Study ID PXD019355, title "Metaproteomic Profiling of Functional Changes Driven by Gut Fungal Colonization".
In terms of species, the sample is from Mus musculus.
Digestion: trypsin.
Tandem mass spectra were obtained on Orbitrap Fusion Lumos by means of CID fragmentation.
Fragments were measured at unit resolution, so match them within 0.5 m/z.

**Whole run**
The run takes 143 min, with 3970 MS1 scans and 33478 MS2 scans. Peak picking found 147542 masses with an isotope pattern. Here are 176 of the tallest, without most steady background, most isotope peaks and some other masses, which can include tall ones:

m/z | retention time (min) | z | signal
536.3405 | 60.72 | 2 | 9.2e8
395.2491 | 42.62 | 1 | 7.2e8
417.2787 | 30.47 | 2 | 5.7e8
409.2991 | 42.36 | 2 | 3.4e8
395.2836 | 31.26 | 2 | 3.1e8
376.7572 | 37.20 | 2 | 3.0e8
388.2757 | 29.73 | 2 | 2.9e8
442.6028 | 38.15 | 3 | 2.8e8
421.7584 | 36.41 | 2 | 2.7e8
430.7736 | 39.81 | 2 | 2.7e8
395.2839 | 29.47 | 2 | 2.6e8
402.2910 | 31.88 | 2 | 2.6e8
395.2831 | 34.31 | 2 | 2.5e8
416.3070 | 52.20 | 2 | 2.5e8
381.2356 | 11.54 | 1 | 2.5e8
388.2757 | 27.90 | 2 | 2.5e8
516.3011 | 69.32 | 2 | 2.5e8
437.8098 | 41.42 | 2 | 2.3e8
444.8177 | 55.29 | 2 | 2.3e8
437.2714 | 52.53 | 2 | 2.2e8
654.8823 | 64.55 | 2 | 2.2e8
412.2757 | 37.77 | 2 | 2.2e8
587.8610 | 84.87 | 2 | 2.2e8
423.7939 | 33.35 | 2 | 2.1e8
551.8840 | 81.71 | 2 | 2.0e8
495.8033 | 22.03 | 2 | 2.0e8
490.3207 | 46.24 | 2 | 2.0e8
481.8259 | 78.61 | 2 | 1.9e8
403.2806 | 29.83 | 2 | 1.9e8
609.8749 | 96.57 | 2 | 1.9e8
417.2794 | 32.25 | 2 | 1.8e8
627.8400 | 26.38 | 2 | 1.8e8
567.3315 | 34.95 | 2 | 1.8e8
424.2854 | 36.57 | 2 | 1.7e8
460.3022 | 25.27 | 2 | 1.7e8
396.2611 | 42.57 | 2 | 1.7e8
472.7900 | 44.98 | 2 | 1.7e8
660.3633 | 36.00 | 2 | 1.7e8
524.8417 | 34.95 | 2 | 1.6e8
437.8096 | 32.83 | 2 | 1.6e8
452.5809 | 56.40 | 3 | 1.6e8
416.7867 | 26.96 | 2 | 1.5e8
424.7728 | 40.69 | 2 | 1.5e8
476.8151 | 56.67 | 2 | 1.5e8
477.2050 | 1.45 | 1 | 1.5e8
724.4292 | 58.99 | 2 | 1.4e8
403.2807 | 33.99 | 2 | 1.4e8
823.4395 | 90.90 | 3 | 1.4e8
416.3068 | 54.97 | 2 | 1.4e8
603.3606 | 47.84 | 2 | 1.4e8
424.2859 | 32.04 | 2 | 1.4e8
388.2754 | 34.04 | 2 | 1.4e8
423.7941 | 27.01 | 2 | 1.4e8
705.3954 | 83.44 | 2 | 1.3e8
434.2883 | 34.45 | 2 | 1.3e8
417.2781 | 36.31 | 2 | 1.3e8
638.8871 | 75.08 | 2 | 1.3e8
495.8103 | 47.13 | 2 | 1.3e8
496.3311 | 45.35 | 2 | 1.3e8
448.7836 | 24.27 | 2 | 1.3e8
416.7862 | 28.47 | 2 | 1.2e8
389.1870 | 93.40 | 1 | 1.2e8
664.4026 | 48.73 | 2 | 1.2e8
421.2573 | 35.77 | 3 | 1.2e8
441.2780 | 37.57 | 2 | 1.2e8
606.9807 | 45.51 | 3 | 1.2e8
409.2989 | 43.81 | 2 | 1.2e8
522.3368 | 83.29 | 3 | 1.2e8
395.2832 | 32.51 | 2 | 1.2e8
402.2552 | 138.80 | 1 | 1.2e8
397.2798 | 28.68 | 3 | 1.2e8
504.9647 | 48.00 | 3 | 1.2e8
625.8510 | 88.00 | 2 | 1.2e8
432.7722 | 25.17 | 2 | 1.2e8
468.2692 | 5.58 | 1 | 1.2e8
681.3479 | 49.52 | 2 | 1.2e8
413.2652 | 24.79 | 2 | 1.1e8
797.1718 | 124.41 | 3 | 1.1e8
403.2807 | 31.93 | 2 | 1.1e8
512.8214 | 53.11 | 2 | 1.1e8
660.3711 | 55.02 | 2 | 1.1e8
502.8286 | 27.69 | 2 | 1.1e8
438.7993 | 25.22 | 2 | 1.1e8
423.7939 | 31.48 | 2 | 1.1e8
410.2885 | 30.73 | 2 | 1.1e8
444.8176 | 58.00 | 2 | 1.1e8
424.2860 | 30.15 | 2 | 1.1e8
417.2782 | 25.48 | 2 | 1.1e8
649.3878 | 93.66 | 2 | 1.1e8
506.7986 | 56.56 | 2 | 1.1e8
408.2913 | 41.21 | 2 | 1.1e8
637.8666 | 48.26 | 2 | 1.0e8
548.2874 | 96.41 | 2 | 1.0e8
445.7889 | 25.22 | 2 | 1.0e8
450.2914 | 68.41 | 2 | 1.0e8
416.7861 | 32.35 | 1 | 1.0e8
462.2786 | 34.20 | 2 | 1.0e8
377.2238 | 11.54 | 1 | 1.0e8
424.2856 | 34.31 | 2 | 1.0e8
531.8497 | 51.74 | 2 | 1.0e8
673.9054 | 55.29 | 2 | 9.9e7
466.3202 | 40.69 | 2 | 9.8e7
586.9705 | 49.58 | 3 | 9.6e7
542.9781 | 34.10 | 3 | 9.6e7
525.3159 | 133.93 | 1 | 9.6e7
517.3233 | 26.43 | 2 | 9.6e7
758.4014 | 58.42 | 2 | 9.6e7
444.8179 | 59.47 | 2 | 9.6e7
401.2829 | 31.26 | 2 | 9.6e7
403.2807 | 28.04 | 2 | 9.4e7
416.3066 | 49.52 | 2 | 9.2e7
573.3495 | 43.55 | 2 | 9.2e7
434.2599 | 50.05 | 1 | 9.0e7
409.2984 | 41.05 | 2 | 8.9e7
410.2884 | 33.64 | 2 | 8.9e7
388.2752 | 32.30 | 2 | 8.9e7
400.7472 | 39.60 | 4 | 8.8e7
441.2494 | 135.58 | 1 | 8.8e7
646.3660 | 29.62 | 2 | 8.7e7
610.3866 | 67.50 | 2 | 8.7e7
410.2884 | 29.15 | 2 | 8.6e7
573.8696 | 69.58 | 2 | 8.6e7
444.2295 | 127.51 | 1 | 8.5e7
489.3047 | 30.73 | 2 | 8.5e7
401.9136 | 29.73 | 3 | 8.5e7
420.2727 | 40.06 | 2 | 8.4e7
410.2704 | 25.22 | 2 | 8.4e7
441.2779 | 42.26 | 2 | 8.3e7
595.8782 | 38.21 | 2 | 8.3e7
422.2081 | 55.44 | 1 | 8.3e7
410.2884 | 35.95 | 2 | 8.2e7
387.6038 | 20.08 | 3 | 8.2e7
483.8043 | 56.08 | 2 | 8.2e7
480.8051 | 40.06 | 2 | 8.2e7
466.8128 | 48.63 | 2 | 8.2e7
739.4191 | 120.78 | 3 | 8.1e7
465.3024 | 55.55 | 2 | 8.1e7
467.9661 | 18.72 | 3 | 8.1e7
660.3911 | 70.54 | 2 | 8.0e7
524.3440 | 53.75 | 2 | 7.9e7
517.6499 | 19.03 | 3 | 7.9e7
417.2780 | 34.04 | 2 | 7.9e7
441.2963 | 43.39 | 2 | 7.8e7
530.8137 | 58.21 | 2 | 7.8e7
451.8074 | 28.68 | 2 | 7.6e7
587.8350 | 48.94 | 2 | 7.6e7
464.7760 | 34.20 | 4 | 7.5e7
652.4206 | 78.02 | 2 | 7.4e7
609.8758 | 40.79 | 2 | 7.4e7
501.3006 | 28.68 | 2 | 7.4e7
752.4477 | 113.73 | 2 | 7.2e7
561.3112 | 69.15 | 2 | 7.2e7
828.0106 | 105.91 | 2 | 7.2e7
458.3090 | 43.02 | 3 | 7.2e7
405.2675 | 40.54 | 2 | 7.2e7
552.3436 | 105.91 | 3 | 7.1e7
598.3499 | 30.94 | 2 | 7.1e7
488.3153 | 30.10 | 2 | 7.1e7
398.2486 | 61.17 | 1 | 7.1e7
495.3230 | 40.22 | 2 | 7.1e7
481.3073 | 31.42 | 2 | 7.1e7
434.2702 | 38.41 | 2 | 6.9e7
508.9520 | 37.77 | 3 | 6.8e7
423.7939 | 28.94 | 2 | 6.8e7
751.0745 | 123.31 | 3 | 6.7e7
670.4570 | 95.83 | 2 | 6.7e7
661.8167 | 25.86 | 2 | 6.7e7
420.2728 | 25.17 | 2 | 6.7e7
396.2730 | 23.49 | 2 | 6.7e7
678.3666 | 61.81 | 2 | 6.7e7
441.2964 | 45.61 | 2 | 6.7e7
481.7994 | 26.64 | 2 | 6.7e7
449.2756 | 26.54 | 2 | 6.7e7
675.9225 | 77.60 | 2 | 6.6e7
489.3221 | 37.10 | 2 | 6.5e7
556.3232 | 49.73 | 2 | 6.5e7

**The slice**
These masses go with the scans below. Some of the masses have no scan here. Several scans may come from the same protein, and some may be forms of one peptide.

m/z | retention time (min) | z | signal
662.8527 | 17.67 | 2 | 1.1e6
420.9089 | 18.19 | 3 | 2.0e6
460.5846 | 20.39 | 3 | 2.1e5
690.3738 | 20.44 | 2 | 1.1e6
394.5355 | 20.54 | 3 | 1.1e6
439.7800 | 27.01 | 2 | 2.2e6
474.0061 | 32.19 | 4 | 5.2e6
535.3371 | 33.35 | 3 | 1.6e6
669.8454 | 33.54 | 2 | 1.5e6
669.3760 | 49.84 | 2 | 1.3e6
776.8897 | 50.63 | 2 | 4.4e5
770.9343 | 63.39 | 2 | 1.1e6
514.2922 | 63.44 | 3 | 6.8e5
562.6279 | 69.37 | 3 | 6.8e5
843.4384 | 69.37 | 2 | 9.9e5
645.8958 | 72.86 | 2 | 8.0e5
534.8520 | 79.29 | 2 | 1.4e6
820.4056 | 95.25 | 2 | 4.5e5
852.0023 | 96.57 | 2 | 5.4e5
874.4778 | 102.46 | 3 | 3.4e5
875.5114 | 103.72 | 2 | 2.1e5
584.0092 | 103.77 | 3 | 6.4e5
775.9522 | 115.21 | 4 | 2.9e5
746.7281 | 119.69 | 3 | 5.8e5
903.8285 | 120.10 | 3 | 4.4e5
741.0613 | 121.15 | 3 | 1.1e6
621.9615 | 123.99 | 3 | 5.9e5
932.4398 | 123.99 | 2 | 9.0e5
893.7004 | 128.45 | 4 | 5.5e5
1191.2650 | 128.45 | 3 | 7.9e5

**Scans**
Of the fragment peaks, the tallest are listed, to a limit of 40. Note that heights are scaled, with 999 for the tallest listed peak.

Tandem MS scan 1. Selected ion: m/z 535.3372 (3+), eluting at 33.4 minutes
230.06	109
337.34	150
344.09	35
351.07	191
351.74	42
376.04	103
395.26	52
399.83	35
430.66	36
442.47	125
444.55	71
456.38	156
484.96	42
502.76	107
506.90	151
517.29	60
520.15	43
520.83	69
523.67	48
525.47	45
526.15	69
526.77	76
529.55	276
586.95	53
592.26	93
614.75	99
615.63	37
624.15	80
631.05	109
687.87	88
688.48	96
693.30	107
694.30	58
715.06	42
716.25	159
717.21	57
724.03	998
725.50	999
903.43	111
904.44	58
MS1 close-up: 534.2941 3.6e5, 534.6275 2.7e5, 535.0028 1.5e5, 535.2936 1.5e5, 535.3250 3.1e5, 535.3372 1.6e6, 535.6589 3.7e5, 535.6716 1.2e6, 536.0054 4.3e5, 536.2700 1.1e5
Suggested sequence: [TMT6plex]-NK[TMT6plex]PITSEK[TMT6plex], secure
Interpreted peaks: 376.04 is y1 +K[TMT6plex], 592.26 is y3 +SE, 693.30 is y4 +T, 903.43 is y6 +PI, 631.05 is y7^2 +K[TMT6plex], 344.09 is b1 +[TMT6plex]-N, 351.07 is b2^2 +K[TMT6plex], 399.83 is b3^2 +P, 456.38 is b4^2 +I, 506.90 is b5^2 +T, 614.75 is b7^2 +SE, 529.55 is parent-18^3, 694.30 is y4 iso1, 904.44 is y6 iso1

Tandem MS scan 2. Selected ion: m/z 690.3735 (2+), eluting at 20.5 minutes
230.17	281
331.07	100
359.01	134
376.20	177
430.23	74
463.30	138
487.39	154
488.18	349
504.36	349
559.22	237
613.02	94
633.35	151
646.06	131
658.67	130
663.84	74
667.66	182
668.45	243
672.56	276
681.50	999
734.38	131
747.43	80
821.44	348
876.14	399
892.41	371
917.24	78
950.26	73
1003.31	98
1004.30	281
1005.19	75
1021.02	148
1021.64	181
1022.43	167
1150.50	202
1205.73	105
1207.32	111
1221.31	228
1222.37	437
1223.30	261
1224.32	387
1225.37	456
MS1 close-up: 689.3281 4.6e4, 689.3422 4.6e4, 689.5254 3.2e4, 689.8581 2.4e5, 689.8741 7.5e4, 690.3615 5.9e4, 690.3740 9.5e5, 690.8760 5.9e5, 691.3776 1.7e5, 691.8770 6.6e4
Suggested sequence: [TMT6plex]-EEASTEQK[TMT6plex], secure
Interpreted peaks: 376.20 is y1 +K[TMT6plex], 504.36 is y2 +Q, 633.35 is y3 +E, 734.38 is y4 +T, 821.44 is y5 +S, 892.41 is y6 +A, 1021.64 is y7 +E, 359.01 is b1 +[TMT6plex]-E, 488.18 is b2 +E, 559.22 is b3 +A, 747.43 is b5 +ST, 331.07 is a1, 681.50 is parent-18^2

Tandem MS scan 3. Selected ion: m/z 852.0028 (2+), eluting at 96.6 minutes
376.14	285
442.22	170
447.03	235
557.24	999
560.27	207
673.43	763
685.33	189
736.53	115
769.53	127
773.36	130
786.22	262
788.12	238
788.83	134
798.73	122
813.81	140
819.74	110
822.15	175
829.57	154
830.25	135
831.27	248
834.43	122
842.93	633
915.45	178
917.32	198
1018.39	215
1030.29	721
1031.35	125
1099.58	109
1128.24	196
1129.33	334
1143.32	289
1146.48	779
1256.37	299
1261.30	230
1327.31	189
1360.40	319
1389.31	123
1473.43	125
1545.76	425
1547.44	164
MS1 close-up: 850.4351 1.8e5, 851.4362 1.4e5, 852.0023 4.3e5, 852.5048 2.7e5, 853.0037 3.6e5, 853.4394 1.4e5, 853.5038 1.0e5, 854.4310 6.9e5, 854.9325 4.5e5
Suggested sequence: [TMT6plex]-LVDQTEDILAK[TMT6plex], secure
Interpreted peaks: 376.14 is y1 +K[TMT6plex], 447.03 is y2 +A, 560.27 is y3 +L, 673.43 is y4 +I, 788.12 is y5 +D, 917.32 is y6 +E, 1018.39 is y7 +T, 1146.48 is y8 +Q, 1261.30 is y9 +D, 1360.40 is y10 +V, 442.22 is b2 +[TMT6plex]-LV, 557.24 is b3 +D, 685.33 is b4 +Q, 786.22 is b5 +T, 915.45 is b6 +E, 1030.29 is b7 +D, 1143.32 is b8 +I, 1256.37 is b9 +L, 1327.31 is b10 +A, 1129.33 is y8-17, 842.93 is parent-18^2, 1031.35 is b7 iso1

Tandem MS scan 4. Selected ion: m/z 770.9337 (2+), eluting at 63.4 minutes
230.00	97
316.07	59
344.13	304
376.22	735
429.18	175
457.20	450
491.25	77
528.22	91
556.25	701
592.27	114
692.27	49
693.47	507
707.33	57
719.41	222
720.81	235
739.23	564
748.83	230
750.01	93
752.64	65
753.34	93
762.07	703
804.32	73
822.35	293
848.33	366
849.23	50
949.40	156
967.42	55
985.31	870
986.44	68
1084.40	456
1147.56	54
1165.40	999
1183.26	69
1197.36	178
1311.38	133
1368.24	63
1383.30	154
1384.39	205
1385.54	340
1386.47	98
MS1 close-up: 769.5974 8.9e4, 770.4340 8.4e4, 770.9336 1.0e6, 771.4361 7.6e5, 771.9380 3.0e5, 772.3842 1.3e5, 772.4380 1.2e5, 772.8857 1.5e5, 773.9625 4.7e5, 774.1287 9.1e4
Suggested sequence: [TMT6plex]-NLVYETTDK[TMT6plex], secure
Interpreted peaks: 376.22 is y1 +K[TMT6plex], 491.25 is y2 +D, 592.27 is y3 +T, 693.47 is y4 +T, 822.35 is y5 +E, 985.31 is y6 +Y, 1084.40 is y7 +V, 1197.36 is y8 +L, 344.13 is b1 +[TMT6plex]-N, 457.20 is b2 +L, 556.25 is b3 +V, 719.41 is b4 +Y, 848.33 is b5 +E, 949.40 is b6 +T, 1165.40 is b8 +TD, 804.32 is y5-18, 967.42 is y6-18, 1147.56 is b8-18, 316.07 is a1, 429.18 is a2, 528.22 is a3, 762.07 is parent-18^2, 849.23 is b5 iso1, 986.44 is y6 iso1

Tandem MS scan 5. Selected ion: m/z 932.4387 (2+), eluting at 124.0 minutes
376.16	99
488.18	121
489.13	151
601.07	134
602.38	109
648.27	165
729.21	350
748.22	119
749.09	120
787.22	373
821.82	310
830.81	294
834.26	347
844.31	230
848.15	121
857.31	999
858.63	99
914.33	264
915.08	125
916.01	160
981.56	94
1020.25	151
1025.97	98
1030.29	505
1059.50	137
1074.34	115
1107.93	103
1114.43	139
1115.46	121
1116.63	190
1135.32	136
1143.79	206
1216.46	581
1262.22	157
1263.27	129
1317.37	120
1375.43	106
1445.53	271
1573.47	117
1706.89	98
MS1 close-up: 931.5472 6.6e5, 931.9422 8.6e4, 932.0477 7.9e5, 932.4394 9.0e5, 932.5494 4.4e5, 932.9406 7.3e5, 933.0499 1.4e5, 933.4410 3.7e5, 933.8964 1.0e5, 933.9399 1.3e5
Suggested sequence: [TMT6plex]-DGDLVDWWTQQSAN, secure
Interpreted peaks: 648.27 is y6, 834.26 is y7 +W, 1020.25 is y8 +W, 1135.32 is y9 +D, 729.21 is b5, 844.31 is b6 +D, 1030.29 is b7 +W, 1216.46 is b8 +W, 1317.37 is b9 +T, 1445.53 is b10 +Q, 1573.47 is b11 +Q, 489.13 is a3

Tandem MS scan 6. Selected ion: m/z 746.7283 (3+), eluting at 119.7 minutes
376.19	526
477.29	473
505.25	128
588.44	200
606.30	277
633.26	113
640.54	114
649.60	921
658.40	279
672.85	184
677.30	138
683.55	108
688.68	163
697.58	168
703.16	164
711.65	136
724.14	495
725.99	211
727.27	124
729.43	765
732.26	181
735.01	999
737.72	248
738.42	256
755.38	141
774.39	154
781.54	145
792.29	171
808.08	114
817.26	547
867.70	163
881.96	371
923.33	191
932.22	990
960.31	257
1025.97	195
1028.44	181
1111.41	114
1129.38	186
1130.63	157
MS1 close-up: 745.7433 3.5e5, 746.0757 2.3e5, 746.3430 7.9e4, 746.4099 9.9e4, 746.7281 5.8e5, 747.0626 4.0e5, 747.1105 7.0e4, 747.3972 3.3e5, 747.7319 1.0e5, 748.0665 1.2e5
Suggested sequence: [TMT6plex]-IQTLDDLTWMDAETK[TMT6plex], secure
Interpreted peaks: 376.19 is y1 +K[TMT6plex], 477.29 is y2 +T, 606.30 is y3 +E, 677.30 is y4 +A, 792.29 is y5 +D, 923.33 is y6 +M, 1028.44 is b7, 1129.38 is b8 +T, 658.40 is b9^2 +W, 724.14 is b10^2 +M, 781.54 is b11^2 +D, 817.26 is b12^2 +A, 932.22 is b14^2 +ET, 774.39 is y5-18

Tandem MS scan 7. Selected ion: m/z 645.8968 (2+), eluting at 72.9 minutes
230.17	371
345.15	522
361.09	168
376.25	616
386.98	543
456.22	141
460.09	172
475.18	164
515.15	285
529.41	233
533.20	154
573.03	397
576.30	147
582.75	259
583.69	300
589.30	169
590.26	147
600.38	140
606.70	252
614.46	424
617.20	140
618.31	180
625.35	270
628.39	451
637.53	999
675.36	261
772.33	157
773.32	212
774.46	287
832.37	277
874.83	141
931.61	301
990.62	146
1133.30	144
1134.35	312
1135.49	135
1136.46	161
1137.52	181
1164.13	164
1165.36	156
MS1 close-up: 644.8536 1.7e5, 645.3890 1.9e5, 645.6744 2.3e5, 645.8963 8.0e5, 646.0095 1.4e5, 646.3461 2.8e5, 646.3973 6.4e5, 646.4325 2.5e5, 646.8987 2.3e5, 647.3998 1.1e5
Suggested sequence: [TMT6plex]-MVLENVK[TMT6plex], secure
Interpreted peaks: 376.25 is y1 +K[TMT6plex], 475.18 is y2 +V, 589.30 is y3 +N, 361.09 is b1 +[TMT6plex]-M, 460.09 is b2 +V, 573.03 is b3 +L

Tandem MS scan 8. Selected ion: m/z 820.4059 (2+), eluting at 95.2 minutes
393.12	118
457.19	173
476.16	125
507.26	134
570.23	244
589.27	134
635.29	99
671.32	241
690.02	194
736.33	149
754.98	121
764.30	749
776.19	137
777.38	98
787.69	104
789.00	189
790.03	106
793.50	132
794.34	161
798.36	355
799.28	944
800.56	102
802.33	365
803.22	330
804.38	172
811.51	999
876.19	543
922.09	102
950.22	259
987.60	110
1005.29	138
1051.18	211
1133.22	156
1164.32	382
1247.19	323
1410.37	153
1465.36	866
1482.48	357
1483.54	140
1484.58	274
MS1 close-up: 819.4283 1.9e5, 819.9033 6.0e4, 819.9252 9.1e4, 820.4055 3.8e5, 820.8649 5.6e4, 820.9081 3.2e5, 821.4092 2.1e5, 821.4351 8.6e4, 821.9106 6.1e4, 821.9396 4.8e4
Suggested sequence: [TMT6plex]-YNQEWTLWDR, secure
Interpreted peaks: 690.02 is y5, 876.19 is y6 +W, 1005.29 is y7 +E, 1133.22 is y8 +Q, 1247.19 is y9 +N, 393.12 is b1 +[TMT6plex]-Y, 950.22 is b5, 1051.18 is b6 +T, 1164.32 is b7 +L, 1465.36 is b9 +WD, 811.51 is parent-18^2

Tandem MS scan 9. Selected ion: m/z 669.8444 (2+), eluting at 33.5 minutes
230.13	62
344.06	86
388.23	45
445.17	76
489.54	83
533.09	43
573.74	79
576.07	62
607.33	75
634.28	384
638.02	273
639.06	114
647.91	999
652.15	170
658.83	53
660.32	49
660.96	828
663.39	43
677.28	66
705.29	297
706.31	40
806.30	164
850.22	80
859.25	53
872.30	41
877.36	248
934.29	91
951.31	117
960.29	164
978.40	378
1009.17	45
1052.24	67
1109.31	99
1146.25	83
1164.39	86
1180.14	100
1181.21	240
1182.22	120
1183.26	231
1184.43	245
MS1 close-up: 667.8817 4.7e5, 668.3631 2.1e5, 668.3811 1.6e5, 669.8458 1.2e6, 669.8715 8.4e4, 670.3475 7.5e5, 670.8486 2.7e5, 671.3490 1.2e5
Suggested sequence: [TMT6plex]-GTTSETATWR, secure
Interpreted peaks: 533.09 is y4, 634.28 is y5 +T, 850.22 is y7 +SE, 951.31 is y8 +T, 388.23 is b2 +[TMT6plex]-GT, 705.29 is b5 +TSE, 806.30 is b6 +T, 877.36 is b7 +A, 978.40 is b8 +T, 1164.39 is b9 +W, 344.06 is y2-17, 445.17 is y3-17, 934.29 is y8-17, 859.25 is b7-18, 677.28 is a5, 660.96 is parent-18^2, 706.31 is b5 iso1

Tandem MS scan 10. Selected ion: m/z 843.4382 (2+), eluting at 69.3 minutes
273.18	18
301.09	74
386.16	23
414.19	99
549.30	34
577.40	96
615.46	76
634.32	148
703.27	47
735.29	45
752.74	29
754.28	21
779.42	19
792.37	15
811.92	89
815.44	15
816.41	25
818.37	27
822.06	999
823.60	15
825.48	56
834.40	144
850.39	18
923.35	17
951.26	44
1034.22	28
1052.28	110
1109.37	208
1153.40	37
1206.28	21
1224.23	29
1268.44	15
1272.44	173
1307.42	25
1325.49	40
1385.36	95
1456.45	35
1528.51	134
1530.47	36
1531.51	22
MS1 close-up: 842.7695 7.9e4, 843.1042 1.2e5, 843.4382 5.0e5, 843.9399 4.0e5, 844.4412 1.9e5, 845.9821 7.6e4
Compared with scan 9, the neutral mass is about 347.19 Da heavier. The peaks in common include that scan's y8. Shifted by that mass: scan 9's b2 to 735.29 (b5 here), b6 to 1153.40 (b9 here), b8 to 1325.49 (b11 here).
Suggested sequence: [TMT6plex]-ALYGTTSETATWR, secure
Interpreted peaks: 951.26 is y8, 1109.37 is y10 +GT, 1272.44 is y11 +Y, 1385.36 is y12 +L, 301.09 is b1 +[TMT6plex]-A, 414.19 is b2 +L, 577.40 is b3 +Y, 735.29 is b5 +GT, 923.35 is b7 +TS, 1153.40 is b9 +ET, 1325.49 is b11 +AT, 818.37 is b6-18, 1307.42 is b11-18, 273.18 is a1, 386.16 is a2, 549.30 is a3, 634.32 is b4 or y5, 1052.28 is y9 or b8, 834.40 is parent-18^2

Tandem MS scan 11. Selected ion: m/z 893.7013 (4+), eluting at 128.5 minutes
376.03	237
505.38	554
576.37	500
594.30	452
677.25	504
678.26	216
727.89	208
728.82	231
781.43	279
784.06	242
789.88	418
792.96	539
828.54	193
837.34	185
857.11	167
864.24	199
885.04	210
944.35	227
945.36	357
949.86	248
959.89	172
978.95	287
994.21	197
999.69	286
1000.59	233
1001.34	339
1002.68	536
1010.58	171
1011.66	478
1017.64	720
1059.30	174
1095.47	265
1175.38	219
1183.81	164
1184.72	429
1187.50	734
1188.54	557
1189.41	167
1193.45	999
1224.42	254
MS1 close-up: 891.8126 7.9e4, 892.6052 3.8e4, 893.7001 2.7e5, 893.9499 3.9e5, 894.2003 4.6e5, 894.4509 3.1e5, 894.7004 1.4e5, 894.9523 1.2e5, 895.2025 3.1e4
Suggested sequence: [TMT6plex]-LLPDIYGWPVASDNWDQTYGTSWTAEK[TMT6plex], probable
Interpreted peaks: 376.03 is y1 +K[TMT6plex], 505.38 is y2 +E, 576.37 is y3 +A, 677.25 is y4 +T, 1059.30 is y16^2, 1095.47 is y17^2 +A, 1193.45 is y19^2 +PV, 781.43 is b5, 944.35 is b6 +Y, 1001.34 is b7 +G, 1187.50 is b8 +W, 727.89 is b11^2 +PVA, 978.95 is b15^2, 678.26 is y4 iso1, 1188.54 is b8 iso1

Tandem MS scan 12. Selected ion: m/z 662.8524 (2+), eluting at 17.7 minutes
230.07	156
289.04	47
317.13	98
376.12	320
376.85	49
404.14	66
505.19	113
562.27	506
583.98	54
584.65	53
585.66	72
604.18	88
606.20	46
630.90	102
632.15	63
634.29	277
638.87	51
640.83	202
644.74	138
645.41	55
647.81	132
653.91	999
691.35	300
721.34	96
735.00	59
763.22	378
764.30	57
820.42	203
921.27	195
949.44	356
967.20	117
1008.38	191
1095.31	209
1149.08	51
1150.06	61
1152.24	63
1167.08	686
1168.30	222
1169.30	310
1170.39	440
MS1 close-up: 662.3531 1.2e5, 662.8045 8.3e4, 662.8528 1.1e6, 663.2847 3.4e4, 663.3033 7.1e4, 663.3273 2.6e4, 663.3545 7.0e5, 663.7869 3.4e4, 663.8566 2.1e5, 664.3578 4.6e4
Suggested sequence: [TMT6plex]-SSTEEGEK[TMT6plex], secure
Interpreted peaks: 562.27 is y3 +GEK[TMT6plex], 691.35 is y4 +E, 921.27 is y6 +TE, 1008.38 is y7 +S, 317.13 is b1 +[TMT6plex]-S, 404.14 is b2 +S, 634.29 is b4 +TE, 763.22 is b5 +E, 949.44 is b7 +GE, 289.04 is a1, 606.20 is a4, 376.12 is y1 or a2, 505.19 is b3 or y2, 820.42 is y5 or b6, 653.91 is parent-18^2, 764.30 is b5 iso1

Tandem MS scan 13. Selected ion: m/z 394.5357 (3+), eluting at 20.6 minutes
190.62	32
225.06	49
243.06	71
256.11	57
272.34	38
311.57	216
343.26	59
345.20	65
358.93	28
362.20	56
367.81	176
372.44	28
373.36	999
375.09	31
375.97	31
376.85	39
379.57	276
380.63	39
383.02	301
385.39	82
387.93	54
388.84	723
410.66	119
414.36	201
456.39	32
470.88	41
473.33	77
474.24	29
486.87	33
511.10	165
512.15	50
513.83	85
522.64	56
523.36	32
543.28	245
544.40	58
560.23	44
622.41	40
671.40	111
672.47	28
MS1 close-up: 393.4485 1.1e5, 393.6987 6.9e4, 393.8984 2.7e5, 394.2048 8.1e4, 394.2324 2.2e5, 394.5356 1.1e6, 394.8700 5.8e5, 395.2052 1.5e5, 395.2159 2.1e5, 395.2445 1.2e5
Suggested sequence: [TMT6plex]-IAEQMHSH, secure
Interpreted peaks: 243.06 is y2 +SH, 511.10 is y4 +MH, 256.11 is y4^2, 343.26 is b1 +[TMT6plex]-I, 414.36 is b2 +A, 543.28 is b3 +E, 671.40 is b4 +Q, 513.83 is b7^2 +MHS, 225.06 is y2-18, 362.20 is y3-18, 311.57 is y5-17^2 or y5-18^2, 388.84 is parent-18^3, 512.15 is y4 iso1, 544.40 is b3 iso1, 672.47 is b4 iso1

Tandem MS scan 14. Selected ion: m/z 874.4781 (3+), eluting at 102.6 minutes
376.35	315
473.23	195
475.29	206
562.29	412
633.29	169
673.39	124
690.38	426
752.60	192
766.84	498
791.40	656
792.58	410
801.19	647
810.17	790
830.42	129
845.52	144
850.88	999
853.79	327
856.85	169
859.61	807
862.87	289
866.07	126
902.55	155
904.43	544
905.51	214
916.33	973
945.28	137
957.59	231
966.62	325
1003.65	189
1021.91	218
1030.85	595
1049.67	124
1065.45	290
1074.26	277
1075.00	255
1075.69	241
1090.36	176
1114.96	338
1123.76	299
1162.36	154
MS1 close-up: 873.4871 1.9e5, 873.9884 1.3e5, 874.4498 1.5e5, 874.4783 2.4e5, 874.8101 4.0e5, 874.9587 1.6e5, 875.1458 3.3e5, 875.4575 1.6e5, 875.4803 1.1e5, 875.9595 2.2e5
Suggested sequence: [TMT6plex]-REEEEFNTGPLSVLTQSVK[TMT6plex], secure
Interpreted peaks: 376.35 is y1 +K[TMT6plex], 475.29 is y2 +V, 562.29 is y3 +S, 690.38 is y4 +Q, 791.40 is y5 +T, 904.43 is y6 +L, 1003.65 is y7 +V, 633.29 is b8^2, 766.84 is b11^2 +GPL, 810.17 is b12^2 +S, 859.61 is b13^2 +V, 916.33 is b14^2 +L, 966.62 is b15^2 +T, 1030.85 is b16^2 +Q, 1074.26 is b17^2 +S, 1123.76 is b18^2 +V, 673.39 is y4-17, 957.59 is b15-18^2, 1021.91 is b16-17^2 or b16-18^2, 1065.45 is b17-17^2 or b17-18^2, 792.58 is y5 iso1, 905.51 is y6 iso1

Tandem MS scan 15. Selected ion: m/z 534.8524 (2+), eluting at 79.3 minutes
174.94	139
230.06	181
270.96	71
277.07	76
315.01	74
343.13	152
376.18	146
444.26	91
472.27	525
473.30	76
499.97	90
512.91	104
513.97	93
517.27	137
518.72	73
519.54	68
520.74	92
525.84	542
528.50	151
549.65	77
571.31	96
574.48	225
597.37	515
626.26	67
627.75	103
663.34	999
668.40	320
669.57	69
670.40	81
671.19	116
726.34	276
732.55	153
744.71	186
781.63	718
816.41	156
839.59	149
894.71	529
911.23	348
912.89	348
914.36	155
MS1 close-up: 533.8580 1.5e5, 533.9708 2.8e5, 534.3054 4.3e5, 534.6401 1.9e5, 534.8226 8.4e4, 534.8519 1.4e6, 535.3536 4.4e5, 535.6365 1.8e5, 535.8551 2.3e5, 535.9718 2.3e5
Suggested sequence: [TMT6plex]-IEPVLIR, probable; [TMT6plex]-LEPVLLR, outside chance
Interpreted peaks for the leading candidate: 174.94 is y1 +R, 597.37 is y5, 726.34 is y6 +E, 343.13 is b1 +[TMT6plex]-I, 472.27 is b2 +E, 668.40 is b4 +PV, 781.63 is b5 +L, 894.71 is b6 +I, 270.96 is y2-17, 315.01 is a1, 444.26 is a2, 525.84 is parent-18^2, 473.30 is b2 iso1, 669.57 is b4 iso1

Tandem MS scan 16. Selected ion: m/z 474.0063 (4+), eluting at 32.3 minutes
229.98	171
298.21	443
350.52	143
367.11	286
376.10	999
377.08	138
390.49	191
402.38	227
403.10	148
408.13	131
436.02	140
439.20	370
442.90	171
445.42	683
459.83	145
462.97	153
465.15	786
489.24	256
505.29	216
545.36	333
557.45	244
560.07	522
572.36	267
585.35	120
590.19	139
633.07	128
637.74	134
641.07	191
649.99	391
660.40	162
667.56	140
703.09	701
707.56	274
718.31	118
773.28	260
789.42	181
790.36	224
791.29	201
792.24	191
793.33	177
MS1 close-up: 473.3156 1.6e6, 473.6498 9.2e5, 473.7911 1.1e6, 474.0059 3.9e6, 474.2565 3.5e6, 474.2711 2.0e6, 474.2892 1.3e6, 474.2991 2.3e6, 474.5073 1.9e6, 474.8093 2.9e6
Suggested sequence: [TMT6plex]-HLDEC[Carbamidomethyl]PHSQALK[TMT6plex], secure
Interpreted peaks: 376.10 is y1 +K[TMT6plex], 489.24 is y2 +L, 505.29 is y7^2, 585.35 is y8^2 +C[Carbamidomethyl], 649.99 is y9^2 +E, 707.56 is y10^2 +D, 367.11 is b1 +[TMT6plex]-H, 298.21 is b3^2 +LD, 442.90 is b5^2 +EC[Carbamidomethyl], 667.56 is b9^2, 445.42 is b9^3, 703.09 is b10^2 +A, 560.07 is y3 or b7^2, 377.08 is y1 iso1

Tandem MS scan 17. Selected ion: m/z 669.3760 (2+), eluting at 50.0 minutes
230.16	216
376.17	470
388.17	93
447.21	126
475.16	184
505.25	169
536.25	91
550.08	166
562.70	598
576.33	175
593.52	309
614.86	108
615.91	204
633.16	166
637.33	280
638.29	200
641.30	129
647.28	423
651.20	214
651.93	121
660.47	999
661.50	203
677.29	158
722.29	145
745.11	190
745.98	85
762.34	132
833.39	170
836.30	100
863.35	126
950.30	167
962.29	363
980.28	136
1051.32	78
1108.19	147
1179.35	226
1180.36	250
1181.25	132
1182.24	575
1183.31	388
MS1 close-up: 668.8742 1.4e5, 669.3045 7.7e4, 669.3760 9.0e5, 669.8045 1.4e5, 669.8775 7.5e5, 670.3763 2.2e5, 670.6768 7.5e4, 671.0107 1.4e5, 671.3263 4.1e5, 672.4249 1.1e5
Compared with scan 11, the neutral mass is about 2234.04 Da lighter. The peaks in common include that scan's y1, y2, y3 and y4.
Suggested sequence: [TMT6plex]-GTSWTAEK[TMT6plex], secure
Interpreted peaks: 376.17 is y1 +K[TMT6plex], 505.25 is y2 +E, 576.33 is y3 +A, 677.29 is y4 +T, 863.35 is y5 +W, 950.30 is y6 +S, 1051.32 is y7 +T, 388.17 is b2 +[TMT6plex]-GT, 475.16 is b3 +S, 762.34 is b5 +WT, 833.39 is b6 +A, 962.29 is b7 +E, 447.21 is a3, 660.47 is parent-18^2

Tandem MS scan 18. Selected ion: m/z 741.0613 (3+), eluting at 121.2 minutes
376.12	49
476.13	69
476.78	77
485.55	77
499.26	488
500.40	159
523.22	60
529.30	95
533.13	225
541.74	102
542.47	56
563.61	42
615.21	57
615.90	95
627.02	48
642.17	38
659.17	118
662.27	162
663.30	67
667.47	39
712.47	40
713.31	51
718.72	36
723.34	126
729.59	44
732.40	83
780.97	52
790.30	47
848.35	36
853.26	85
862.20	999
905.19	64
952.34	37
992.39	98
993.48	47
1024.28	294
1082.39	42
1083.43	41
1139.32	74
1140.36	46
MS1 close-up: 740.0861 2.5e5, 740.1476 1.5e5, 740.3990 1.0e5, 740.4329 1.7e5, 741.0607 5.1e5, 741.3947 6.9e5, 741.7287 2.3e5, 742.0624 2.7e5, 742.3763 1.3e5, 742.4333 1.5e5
Suggested sequence: [TMT6plex]-EGLPLETLFSDQYPQVR, secure
Interpreted peaks: 499.26 is y4, 662.27 is y5 +Y, 790.30 is y6 +Q, 905.19 is y7 +D, 992.39 is y8 +S, 1139.32 is y9 +F, 627.02 is y10^2 +L, 529.30 is b3 +[TMT6plex]-EGL, 1082.39 is b8, 541.74 is b8^2, 615.21 is b9^2 +F, 659.17 is b10^2 +S, 862.20 is b13^2 +DQY, 1024.28 is b16^2 +PQV, 533.13 is b8-18^2 or b8-17^2, 853.26 is b13-18^2 or b13-17^2, 500.40 is y4 iso1, 663.30 is y5 iso1, 993.48 is y8 iso1, 1140.36 is y9 iso1

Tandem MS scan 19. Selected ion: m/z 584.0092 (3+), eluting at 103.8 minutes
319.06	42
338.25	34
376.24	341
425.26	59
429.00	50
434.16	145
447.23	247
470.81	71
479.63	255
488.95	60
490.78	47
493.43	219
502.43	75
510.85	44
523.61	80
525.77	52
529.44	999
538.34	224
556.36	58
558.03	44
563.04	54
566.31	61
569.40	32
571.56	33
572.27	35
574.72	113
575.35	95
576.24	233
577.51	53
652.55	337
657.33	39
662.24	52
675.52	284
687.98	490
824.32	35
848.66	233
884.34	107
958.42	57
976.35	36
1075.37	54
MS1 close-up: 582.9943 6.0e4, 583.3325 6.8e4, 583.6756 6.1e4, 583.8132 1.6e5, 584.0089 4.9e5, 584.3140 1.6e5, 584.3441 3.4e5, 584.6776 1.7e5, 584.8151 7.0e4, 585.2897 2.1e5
Suggested sequence: [TMT6plex]-ALDQFATVVEAK[TMT6plex], secure
Interpreted peaks: 376.24 is y1 +K[TMT6plex], 447.23 is y2 +A, 576.24 is y3 +E, 675.52 is y4 +V, 338.25 is y4^2, 976.35 is b7, 488.95 is b7^2, 652.55 is b10^2 +VVE, 687.98 is b11^2 +A, 958.42 is b7-18, 479.63 is b7-18^2, 529.44 is b3 or b8-18^2, 538.34 is b8^2 or y8-18^2

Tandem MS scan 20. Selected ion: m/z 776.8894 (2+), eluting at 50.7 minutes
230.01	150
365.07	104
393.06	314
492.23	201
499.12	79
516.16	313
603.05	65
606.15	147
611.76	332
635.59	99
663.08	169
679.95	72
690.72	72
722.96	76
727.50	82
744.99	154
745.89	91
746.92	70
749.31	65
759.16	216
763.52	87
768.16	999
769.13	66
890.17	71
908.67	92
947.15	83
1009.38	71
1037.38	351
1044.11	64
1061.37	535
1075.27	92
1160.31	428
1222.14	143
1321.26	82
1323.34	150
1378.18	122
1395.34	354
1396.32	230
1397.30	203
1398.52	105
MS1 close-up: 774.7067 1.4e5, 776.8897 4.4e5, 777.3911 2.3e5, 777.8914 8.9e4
Suggested sequence: [TMT6plex]-YVNGNMENAVGR, secure
Interpreted peaks: 516.16 is y5, 947.15 is y9, 1061.37 is y10 +N, 1160.31 is y11 +V, 393.06 is b1 +[TMT6plex]-Y, 492.23 is b2 +V, 606.15 is b3 +N, 663.08 is b4 +G, 1037.38 is b7 +NME, 1321.26 is b10 +NAV, 499.12 is y5-17, 1044.11 is y10-17, 365.07 is a1, 749.31 is a5, 1009.38 is a7, 759.16 is b5-18 or y7-17, 768.16 is parent-18^2

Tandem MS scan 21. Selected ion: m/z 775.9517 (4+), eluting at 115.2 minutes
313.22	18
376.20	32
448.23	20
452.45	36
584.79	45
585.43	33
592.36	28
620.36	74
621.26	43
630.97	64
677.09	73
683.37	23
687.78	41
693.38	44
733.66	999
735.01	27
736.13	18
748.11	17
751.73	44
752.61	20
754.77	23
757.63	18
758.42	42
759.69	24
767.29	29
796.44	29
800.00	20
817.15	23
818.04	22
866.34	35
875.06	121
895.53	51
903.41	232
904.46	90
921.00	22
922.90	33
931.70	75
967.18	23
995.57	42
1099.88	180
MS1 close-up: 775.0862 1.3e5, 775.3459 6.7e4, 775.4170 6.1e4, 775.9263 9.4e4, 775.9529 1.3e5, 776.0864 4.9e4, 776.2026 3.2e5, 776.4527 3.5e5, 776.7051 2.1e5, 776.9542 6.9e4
Compared with scan 1, this peptide measures about 1496.79 Da heavier. Recurring here: that scan's y1, y3, y4, y6 and y7^2. Shifted by that mass, divided by the ion's charge: that scan's b2^2 to 1099.88 (b16^2 here).
Suggested sequence: [TMT6plex]-LNIIIVSEGAIDMQNK[TMT6plex]PITSEK[TMT6plex], secure
Interpreted peaks: 376.20 is y1 +K[TMT6plex], 592.36 is y3 +SE, 693.38 is y4 +T, 903.41 is y6 +PI, 630.97 is y7^2 +K[TMT6plex], 875.06 is y11^2, 931.70 is y12^2 +I, 967.18 is y13^2 +A, 995.57 is y14^2 +G, 683.37 is b4, 796.44 is b5 +I, 895.53 is b6 +V, 677.09 is b11^2, 800.00 is b13^2 +DM, 921.00 is b15^2 +QN, 1099.88 is b16^2 +K[TMT6plex], 904.46 is y6 iso1

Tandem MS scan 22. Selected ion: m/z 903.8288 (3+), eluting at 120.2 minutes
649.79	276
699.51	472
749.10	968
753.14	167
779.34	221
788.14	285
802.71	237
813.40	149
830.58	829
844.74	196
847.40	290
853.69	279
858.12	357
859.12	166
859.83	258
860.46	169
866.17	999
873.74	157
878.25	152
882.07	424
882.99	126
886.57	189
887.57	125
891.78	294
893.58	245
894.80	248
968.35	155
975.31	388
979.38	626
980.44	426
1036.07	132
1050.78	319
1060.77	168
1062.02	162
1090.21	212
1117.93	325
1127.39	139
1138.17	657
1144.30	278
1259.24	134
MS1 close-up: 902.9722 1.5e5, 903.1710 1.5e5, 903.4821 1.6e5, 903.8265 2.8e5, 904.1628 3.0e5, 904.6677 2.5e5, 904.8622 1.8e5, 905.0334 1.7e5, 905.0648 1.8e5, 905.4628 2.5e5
Suggested sequence: [TMT6plex]-INIQNEEEVVVYAPEYLTK[TMT6plex], probable
Interpreted peaks: 753.14 is y4, 979.38 is y6 +PE, 1127.39 is y17^2, 649.79 is b9^2, 699.51 is b10^2 +V, 749.10 is b11^2 +V, 830.58 is b12^2 +Y, 866.17 is b13^2 +A, 1060.77 is b16^2 +PEY, 980.44 is y6 iso1

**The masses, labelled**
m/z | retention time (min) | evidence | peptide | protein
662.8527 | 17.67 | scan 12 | [TMT6plex]-SSTEEGEK[TMT6plex] | Psmd12
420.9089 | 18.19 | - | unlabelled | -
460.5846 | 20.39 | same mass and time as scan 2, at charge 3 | [TMT6plex]-EEASTEQK[TMT6plex] | Slc2a2
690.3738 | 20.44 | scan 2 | [TMT6plex]-EEASTEQK[TMT6plex] | Slc2a2
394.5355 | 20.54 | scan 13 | [TMT6plex]-IAEQMHSH | Pfkp
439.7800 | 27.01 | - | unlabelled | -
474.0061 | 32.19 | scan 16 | [TMT6plex]-HLDEC[Carbamidomethyl]PHSQALK[TMT6plex] | Agr2
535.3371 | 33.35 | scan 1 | [TMT6plex]-NK[TMT6plex]PITSEK[TMT6plex] | Pfkp
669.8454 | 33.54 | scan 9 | [TMT6plex]-GTTSETATWR | Mme
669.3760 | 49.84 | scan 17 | [TMT6plex]-GTSWTAEK[TMT6plex] | Mme
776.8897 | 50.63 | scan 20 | [TMT6plex]-YVNGNMENAVGR | Mme
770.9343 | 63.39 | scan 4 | [TMT6plex]-NLVYETTDK[TMT6plex] | Agr2
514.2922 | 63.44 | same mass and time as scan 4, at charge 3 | [TMT6plex]-NLVYETTDK[TMT6plex] | Agr2
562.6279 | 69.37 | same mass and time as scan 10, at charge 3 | [TMT6plex]-ALYGTTSETATWR | Mme
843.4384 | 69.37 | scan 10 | [TMT6plex]-ALYGTTSETATWR | Mme
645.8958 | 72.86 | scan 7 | [TMT6plex]-MVLENVK[TMT6plex] | Snrpd2
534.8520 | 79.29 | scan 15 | [TMT6plex]-IEPVLIR | Spink1 (or a close relative)
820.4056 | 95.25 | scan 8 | [TMT6plex]-YNQEWTLWDR | Uba1
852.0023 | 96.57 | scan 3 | [TMT6plex]-LVDQTEDILAK[TMT6plex] | Hadh
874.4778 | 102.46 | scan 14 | [TMT6plex]-REEEEFNTGPLSVLTQSVK[TMT6plex] | Snrpd2
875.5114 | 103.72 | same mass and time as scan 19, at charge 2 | [TMT6plex]-ALDQFATVVEAK[TMT6plex] | Acadvl
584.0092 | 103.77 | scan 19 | [TMT6plex]-ALDQFATVVEAK[TMT6plex] | Acadvl
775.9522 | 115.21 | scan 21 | [TMT6plex]-LNIIIVSEGAIDMQNK[TMT6plex]PITSEK[TMT6plex] | Pfkp
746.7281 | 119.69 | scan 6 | [TMT6plex]-IQTLDDLTWMDAETK[TMT6plex] | Mme
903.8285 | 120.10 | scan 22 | [TMT6plex]-INIQNEEEVVVYAPEYLTK[TMT6plex] | Mme
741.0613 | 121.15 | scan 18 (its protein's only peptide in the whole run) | [TMT6plex]-EGLPLETLFSDQYPQVR | Tmem86b (rests on one peptide)
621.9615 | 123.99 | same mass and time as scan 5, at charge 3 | [TMT6plex]-DGDLVDWWTQQSAN | Mme
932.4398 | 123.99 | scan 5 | [TMT6plex]-DGDLVDWWTQQSAN | Mme
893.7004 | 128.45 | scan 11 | [TMT6plex]-LLPDIYGWPVASDNWDQTYGTSWTAEK[TMT6plex] | Mme
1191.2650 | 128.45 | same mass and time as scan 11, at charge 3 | [TMT6plex]-LLPDIYGWPVASDNWDQTYGTSWTAEK[TMT6plex] | Mme

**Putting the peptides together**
- Scans 1, 13 and 21: 3 peptides of ATP-dependent 6-phosphofructokinase, platelet type (Pfkp, Q9WUA3). These scans cover residues 265-286 and 490-497 of its 784 residues.
- Scans 4 and 16: 2 peptides of Anterior gradient protein 2 homolog (Agr2, O88312). These scans cover residues 77-88 and 108-116 of its 175 residues.
- Scans 5, 6, 9, 10, 11, 17, 20 and 22: 8 peptides of Neprilysin (Mme, Q61391). These scans cover residues 160-186, 336-354, 397-409, 414-425, 452-466 and 600-613 of its 750 residues.
- Scans 7 and 14: 2 peptides of Small nuclear ribonucleoprotein Sm D2 (Snrpd2, P62317). These scans cover residues 19-37 and 65-71 of its 118 residues.